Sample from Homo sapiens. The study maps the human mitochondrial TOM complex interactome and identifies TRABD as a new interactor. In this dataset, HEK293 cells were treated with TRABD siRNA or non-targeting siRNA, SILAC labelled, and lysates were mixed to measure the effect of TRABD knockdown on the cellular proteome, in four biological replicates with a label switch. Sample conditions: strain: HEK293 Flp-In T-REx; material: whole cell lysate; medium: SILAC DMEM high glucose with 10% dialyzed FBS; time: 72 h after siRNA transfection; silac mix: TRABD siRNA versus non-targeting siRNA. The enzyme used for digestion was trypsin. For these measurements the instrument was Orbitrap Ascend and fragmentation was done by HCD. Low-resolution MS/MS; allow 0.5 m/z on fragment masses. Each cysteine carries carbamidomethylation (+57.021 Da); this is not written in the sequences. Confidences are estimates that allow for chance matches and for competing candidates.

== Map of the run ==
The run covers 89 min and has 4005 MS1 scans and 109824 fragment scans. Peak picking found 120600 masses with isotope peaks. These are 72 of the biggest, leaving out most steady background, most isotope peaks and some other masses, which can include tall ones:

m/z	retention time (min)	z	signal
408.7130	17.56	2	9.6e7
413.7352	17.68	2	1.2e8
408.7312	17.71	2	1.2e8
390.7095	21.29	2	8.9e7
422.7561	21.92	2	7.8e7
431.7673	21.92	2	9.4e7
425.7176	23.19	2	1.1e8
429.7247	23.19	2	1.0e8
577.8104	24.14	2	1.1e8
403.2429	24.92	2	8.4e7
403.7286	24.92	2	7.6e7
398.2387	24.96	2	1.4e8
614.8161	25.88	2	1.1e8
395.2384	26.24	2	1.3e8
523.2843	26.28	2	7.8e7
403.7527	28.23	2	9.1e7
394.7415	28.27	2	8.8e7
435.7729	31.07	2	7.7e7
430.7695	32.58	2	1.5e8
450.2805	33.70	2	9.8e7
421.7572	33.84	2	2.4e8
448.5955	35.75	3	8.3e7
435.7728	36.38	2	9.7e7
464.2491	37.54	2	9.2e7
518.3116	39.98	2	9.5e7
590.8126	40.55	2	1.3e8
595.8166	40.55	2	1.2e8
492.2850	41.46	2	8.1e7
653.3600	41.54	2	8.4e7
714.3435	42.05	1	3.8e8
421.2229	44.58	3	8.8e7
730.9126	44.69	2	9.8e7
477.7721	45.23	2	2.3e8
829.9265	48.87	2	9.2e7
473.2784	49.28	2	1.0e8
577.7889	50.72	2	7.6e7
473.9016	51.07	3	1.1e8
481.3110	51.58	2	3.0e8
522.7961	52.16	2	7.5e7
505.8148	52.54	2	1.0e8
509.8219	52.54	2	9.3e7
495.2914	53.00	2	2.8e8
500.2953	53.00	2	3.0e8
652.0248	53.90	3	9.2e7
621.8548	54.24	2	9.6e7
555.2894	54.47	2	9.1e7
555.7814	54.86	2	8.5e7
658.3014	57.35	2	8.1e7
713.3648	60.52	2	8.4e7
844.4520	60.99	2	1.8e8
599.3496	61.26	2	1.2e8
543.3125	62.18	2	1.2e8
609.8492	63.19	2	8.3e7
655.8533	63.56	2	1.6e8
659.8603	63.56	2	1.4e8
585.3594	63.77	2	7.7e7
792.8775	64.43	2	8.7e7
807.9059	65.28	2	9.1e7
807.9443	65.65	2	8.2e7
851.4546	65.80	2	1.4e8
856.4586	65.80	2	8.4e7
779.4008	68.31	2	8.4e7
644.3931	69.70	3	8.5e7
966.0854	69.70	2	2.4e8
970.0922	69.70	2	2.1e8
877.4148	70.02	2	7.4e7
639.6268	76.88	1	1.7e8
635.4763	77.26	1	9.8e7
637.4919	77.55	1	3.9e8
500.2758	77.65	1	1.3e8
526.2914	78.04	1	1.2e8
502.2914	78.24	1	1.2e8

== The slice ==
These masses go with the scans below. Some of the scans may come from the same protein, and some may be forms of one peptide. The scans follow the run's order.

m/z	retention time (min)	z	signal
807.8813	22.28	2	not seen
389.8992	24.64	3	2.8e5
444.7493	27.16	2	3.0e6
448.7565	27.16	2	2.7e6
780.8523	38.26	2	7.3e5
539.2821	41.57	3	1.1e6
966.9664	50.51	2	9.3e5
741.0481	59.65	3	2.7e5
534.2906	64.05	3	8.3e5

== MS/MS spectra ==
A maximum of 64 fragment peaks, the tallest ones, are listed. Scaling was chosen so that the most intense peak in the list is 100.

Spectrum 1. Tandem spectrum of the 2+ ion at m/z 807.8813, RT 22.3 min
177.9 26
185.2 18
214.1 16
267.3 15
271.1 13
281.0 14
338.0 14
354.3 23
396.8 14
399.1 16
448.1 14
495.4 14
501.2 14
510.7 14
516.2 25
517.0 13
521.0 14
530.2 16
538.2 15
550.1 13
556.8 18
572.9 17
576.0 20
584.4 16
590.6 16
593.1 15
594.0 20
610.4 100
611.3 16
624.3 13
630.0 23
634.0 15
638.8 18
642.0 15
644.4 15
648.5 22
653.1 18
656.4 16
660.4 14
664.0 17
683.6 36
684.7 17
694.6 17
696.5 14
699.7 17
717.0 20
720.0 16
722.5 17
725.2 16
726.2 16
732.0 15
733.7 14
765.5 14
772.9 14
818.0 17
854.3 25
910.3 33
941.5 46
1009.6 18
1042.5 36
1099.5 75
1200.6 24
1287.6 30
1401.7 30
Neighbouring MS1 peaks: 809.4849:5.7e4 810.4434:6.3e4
Rank 1: VNNSTGTSEDPSLQR(+10)
Confidence in the match: near certain
From: BAR/IMD domain-containing adapter protein 2-like 1 (BAIAP2L1, Q9UHR4)
Peak labels: 185.2 y1; 214.1 b2; 516.2 b5; 610.4 y5; 611.3 y5 M+1; 644.4 y12++; 656.4 b7-H2O; 854.3 y7; 941.5 y8; 1042.5 y9; 1099.5 y10; 1200.6 y11; 1287.6 y12; 1401.7 y13

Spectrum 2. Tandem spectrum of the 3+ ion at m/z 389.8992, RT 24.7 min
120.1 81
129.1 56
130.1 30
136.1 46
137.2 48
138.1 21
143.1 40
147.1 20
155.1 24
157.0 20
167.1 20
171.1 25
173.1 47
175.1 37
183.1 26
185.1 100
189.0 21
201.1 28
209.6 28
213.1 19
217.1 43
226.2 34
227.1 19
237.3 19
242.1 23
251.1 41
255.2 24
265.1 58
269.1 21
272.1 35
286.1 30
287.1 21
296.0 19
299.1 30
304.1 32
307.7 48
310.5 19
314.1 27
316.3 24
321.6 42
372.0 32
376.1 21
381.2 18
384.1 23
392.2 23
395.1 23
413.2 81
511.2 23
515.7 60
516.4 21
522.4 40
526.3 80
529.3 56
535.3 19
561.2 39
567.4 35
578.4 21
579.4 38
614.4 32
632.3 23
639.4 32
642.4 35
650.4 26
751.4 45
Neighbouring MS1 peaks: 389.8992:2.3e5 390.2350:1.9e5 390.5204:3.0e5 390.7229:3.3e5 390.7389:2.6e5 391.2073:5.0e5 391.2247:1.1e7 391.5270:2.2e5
Rank 1: HR(+10)PQLLVER(+10)
Confidence in the match: near certain
From: Glutamine--tRNA ligase (QARS1, P47897)
Peak labels: 167.1 y1-H2O; 185.1 y1; 201.1 b3++; 265.1 b4++; 304.1 b2; 314.1 y2; 321.6 b5++; 413.2 y3; 526.3 y4; 529.3 b4; 639.4 y5; 642.4 b5

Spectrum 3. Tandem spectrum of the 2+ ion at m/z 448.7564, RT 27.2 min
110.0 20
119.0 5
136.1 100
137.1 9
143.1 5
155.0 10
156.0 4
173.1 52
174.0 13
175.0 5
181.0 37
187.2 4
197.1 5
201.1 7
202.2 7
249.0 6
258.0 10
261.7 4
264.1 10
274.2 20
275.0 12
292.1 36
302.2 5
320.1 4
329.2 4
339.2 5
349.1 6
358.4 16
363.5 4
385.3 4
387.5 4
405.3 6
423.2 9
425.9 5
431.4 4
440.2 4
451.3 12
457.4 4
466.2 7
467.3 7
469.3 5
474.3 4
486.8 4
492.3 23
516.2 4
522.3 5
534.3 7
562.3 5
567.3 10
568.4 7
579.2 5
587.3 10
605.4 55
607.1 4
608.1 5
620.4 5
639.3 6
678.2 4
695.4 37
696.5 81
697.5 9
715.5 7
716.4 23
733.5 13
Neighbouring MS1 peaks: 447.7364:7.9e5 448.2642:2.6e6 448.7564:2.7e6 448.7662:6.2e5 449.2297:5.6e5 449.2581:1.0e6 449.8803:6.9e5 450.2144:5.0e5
Rank 1: YQLSIHK(+8)
Confidence in the match: near certain
From: Sodium/potassium-transporting ATPase subunit alpha-1 (ATP1A1, P05023)
Peak labels: 110.0 imm(H); 155.0 y1; 264.1 a2; 274.2 b2-H2O or y2-H2O; 292.1 b2 or y2; 358.4 y6-H2O++; 492.3 y4 or b4; 587.3 b5-H2O; 605.4 y5; 715.5 y6-H2O; 716.4 y6-NH3; 733.5 y6

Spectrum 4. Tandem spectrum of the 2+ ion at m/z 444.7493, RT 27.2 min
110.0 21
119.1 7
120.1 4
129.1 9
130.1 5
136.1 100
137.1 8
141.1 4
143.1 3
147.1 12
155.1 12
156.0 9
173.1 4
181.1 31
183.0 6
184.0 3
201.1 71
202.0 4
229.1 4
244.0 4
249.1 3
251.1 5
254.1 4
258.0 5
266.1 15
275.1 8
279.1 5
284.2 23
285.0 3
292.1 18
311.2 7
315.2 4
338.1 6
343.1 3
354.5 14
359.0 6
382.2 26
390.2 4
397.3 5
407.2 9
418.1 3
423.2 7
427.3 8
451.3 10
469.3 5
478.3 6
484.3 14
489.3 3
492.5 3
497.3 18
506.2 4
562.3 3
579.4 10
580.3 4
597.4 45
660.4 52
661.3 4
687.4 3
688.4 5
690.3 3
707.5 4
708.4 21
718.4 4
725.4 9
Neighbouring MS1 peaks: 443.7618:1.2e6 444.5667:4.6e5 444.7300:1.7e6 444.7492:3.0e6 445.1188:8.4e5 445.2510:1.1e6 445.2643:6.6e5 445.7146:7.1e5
Compared with scan 3, this peptide measures about 8.01 Da lighter. Shifted by that mass: scan 3's y1 to 147.1, y5 to 597.4, y6 to 725.4.
Rank 1: YQLSIHK
Confidence in the match: near certain
From: Sodium/potassium-transporting ATPase subunit alpha-1 (ATP1A1, P05023)
Peak labels: 110.0 imm(H); 129.1 y1-H2O; 147.1 y1; 266.1 y2-H2O; 275.1 b2-NH3; 284.2 y2; 292.1 b2; 397.3 y3; 484.3 y4; 579.4 y5-H2O; 597.4 y5; 707.5 y6-H2O; 708.4 y6-NH3; 725.4 y6

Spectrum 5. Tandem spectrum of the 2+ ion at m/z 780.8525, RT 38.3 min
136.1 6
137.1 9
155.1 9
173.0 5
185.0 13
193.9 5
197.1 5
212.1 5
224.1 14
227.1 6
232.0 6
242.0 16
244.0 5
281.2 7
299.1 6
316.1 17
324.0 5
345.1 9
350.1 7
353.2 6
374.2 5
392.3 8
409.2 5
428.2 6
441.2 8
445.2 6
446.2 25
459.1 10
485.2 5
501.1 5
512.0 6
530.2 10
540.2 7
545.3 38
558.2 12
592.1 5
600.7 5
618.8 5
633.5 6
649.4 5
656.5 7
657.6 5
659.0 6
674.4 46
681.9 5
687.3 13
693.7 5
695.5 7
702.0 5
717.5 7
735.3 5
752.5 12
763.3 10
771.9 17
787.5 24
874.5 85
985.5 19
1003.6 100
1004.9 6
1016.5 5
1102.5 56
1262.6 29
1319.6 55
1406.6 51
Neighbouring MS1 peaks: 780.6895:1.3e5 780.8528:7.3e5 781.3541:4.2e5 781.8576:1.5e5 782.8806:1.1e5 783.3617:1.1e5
Rank 1: GPSGCVESLEVTCR(+10)
Confidence in the match: near certain
From: Glutamine--tRNA ligase (QARS1, P47897)
Peak labels: 137.1 b2-H2O; 155.1 b2; 185.0 y1; 224.1 b3-H2O; 242.0 b3; 281.2 b4-H2O; 299.1 b4; 345.1 y2; 428.2 y3-H2O; 441.2 b5-H2O; 446.2 y3; 459.1 b5; 530.2 a6; 540.2 b6-H2O; 545.3 y4; 558.2 b6; 674.4 y5; 687.3 b7; 752.5 y13++; 771.9 p-H2O++; 787.5 y6; 874.5 y7; 985.5 y8-H2O; 1003.6 y8; 1016.5 b10; 1102.5 y9; 1262.6 y10; 1319.6 y11; 1406.6 y12

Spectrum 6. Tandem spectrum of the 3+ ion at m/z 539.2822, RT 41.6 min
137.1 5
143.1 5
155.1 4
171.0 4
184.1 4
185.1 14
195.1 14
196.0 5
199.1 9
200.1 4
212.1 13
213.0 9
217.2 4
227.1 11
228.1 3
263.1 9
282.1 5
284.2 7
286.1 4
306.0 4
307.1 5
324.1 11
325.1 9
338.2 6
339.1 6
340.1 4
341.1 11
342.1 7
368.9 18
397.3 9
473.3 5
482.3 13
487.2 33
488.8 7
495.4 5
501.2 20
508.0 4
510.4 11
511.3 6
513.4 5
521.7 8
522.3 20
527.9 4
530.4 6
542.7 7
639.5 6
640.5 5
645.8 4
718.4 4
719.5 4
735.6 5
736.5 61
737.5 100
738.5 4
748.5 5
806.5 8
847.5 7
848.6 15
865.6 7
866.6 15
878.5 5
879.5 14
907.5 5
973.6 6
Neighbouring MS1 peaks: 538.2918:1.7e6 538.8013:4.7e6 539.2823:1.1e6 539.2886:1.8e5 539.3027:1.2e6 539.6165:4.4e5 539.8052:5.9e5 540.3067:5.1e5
Rank 1: NPNTSEPQHLLVMK(+8)
Confidence in the match: likely
From: Sodium/potassium-transporting ATPase subunit alpha-1 (ATP1A1, P05023), if the peptide is right
Peak labels: 137.1 y1-H2O; 155.1 y1; 184.1 a2; 195.1 b2-NH3; 212.1 b2; 286.1 y2; 397.3 y10+++; 487.2 y8++; 645.8 y11++; 748.5 y6; 973.6 y8

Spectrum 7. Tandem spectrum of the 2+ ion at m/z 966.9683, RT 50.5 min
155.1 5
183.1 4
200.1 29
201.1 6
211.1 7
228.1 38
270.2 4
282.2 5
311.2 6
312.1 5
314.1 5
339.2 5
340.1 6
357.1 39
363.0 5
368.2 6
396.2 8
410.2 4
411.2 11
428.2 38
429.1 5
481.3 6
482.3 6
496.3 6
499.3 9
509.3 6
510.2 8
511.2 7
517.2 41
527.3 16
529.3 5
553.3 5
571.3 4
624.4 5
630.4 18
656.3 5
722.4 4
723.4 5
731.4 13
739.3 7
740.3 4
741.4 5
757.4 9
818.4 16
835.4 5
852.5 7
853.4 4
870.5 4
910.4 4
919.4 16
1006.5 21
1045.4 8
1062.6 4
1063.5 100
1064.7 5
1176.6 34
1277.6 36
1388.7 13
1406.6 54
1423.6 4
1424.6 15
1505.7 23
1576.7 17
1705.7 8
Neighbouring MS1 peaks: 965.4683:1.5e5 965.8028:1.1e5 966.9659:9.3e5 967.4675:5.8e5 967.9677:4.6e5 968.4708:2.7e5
Rank 1: NLEAVETLGSTSTICSDK(+8)
Confidence in the match: near certain
From: Sodium/potassium-transporting ATPase subunit alpha-1 (ATP1A1, P05023) (or a close relative)
Peak labels: 155.1 y1; 200.1 a2; 211.1 b2-NH3; 228.1 b2; 270.2 y2; 357.1 y3 or b3; 410.2 b4-H2O; 411.2 b4-NH3; 428.2 b4; 429.1 b4 M+1; 499.3 a5; 509.3 b5-H2O; 510.2 b5-NH3; 517.2 y4; 527.3 b5; 630.4 y5; 656.3 b6; 731.4 y6; 739.3 b7-H2O; 757.4 b7; 818.4 y7; 852.5 b8-H2O; 870.5 b8; 910.4 b9-NH3; 919.4 y8; 1006.5 y9; 1045.4 y10-H2O; 1063.5 y10; 1176.6 y11; 1277.6 y12; 1388.7 y13-H2O or a14; 1406.6 y13; 1505.7 y14; 1576.7 y15 or b15; 1705.7 y16

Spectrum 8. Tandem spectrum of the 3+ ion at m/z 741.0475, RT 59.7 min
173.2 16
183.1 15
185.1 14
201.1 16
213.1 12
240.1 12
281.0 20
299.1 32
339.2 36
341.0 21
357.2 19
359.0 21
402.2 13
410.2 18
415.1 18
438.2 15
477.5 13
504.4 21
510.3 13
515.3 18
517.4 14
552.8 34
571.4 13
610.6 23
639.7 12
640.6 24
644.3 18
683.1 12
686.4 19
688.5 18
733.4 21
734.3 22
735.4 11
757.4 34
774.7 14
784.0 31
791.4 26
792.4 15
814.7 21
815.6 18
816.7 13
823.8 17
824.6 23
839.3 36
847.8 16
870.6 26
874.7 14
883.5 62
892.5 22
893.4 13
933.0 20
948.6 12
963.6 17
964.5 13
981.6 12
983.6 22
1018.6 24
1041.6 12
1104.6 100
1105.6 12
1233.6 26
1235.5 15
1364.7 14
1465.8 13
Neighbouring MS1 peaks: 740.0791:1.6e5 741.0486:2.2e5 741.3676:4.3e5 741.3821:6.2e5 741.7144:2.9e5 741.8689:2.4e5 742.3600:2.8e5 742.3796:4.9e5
Rank 1: VGVTVAQTTMEPHLLEACVR(+10)
Confidence in the match: near certain
From: Glutamine--tRNA ligase (QARS1, P47897)
Peak labels: 185.1 y1; 339.2 b4-H2O; 357.2 b4; 438.2 b5-H2O; 504.4 y8++; 515.3 y4; 552.8 y9++; 644.3 y5; 683.1 y11++; 757.4 y6; 784.0 y13++; 847.8 y14++; 870.6 y7; 883.5 y15++; 933.0 y16++; 983.6 y17++; 1104.6 y9; 1105.6 y9 M+1; 1233.6 y10; 1364.7 y11; 1465.8 y12

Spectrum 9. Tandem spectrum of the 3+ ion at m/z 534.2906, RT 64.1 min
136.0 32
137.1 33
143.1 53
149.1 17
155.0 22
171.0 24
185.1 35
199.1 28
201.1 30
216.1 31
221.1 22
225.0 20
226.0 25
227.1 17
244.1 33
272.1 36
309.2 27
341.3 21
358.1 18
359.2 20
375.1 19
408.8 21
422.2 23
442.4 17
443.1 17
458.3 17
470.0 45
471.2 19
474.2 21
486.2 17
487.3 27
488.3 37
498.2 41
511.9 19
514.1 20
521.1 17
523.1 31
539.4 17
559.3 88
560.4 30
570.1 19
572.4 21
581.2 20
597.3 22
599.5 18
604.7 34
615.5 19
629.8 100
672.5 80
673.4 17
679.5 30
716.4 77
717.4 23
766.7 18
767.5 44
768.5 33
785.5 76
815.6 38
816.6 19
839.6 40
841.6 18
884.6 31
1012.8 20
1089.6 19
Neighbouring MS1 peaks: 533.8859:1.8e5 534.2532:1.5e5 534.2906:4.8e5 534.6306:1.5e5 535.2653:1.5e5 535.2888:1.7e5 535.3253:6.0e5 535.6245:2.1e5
Rank 1: NEVDMQVLHLLGPK(+8)
Confidence in the match: near certain
From: Glutamine--tRNA ligase (QARS1, P47897)
Peak labels: 137.1 y1-H2O; 216.1 a2; 226.0 b2-H2O; 244.1 b2; 309.2 y3; 408.8 b7++; 422.2 y4; 443.1 y8++; 458.3 b4; 572.4 y10++ or b5-NH3; 629.8 y11++; 672.5 y6; 673.4 y6 M+1; 679.5 y12++; 785.5 y7; 884.6 y8; 1012.8 y9

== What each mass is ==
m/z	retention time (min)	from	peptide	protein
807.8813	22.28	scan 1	VNNSTGTSEDPSLQR(+10)	BAIAP2L1
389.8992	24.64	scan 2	HR(+10)PQLLVER(+10)	QARS1
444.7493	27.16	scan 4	YQLSIHK	ATP1A1
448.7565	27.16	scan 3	YQLSIHK(+8)	ATP1A1
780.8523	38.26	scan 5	GPSGCVESLEVTCR(+10)	QARS1
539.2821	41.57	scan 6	NPNTSEPQHLLVMK(+8) (uncertain)	ATP1A1, if the peptide is right
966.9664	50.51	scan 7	NLEAVETLGSTSTICSDK(+8)	ATP1A1 (or a close relative)
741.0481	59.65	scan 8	VGVTVAQTTMEPHLLEACVR(+10)	QARS1
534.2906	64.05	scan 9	NEVDMQVLHLLGPK(+8)	QARS1

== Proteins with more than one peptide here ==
- Scans 2, 5, 8 and 9: 4 peptides of Glutamine--tRNA ligase (QARS1, P47897). These scans cover residues 133-141, 167-180, 539-558 and 653-666 of its 775 residues.
- Scans 3, 4 and 7: 2 peptides of Sodium/potassium-transporting ATPase subunit alpha-1 (ATP1A1, P05023). These scans cover residues 360-377 and 488-494 of its 1023 residues. 1 of the peptides could also come from a close relative. Scan 6 may belong here too.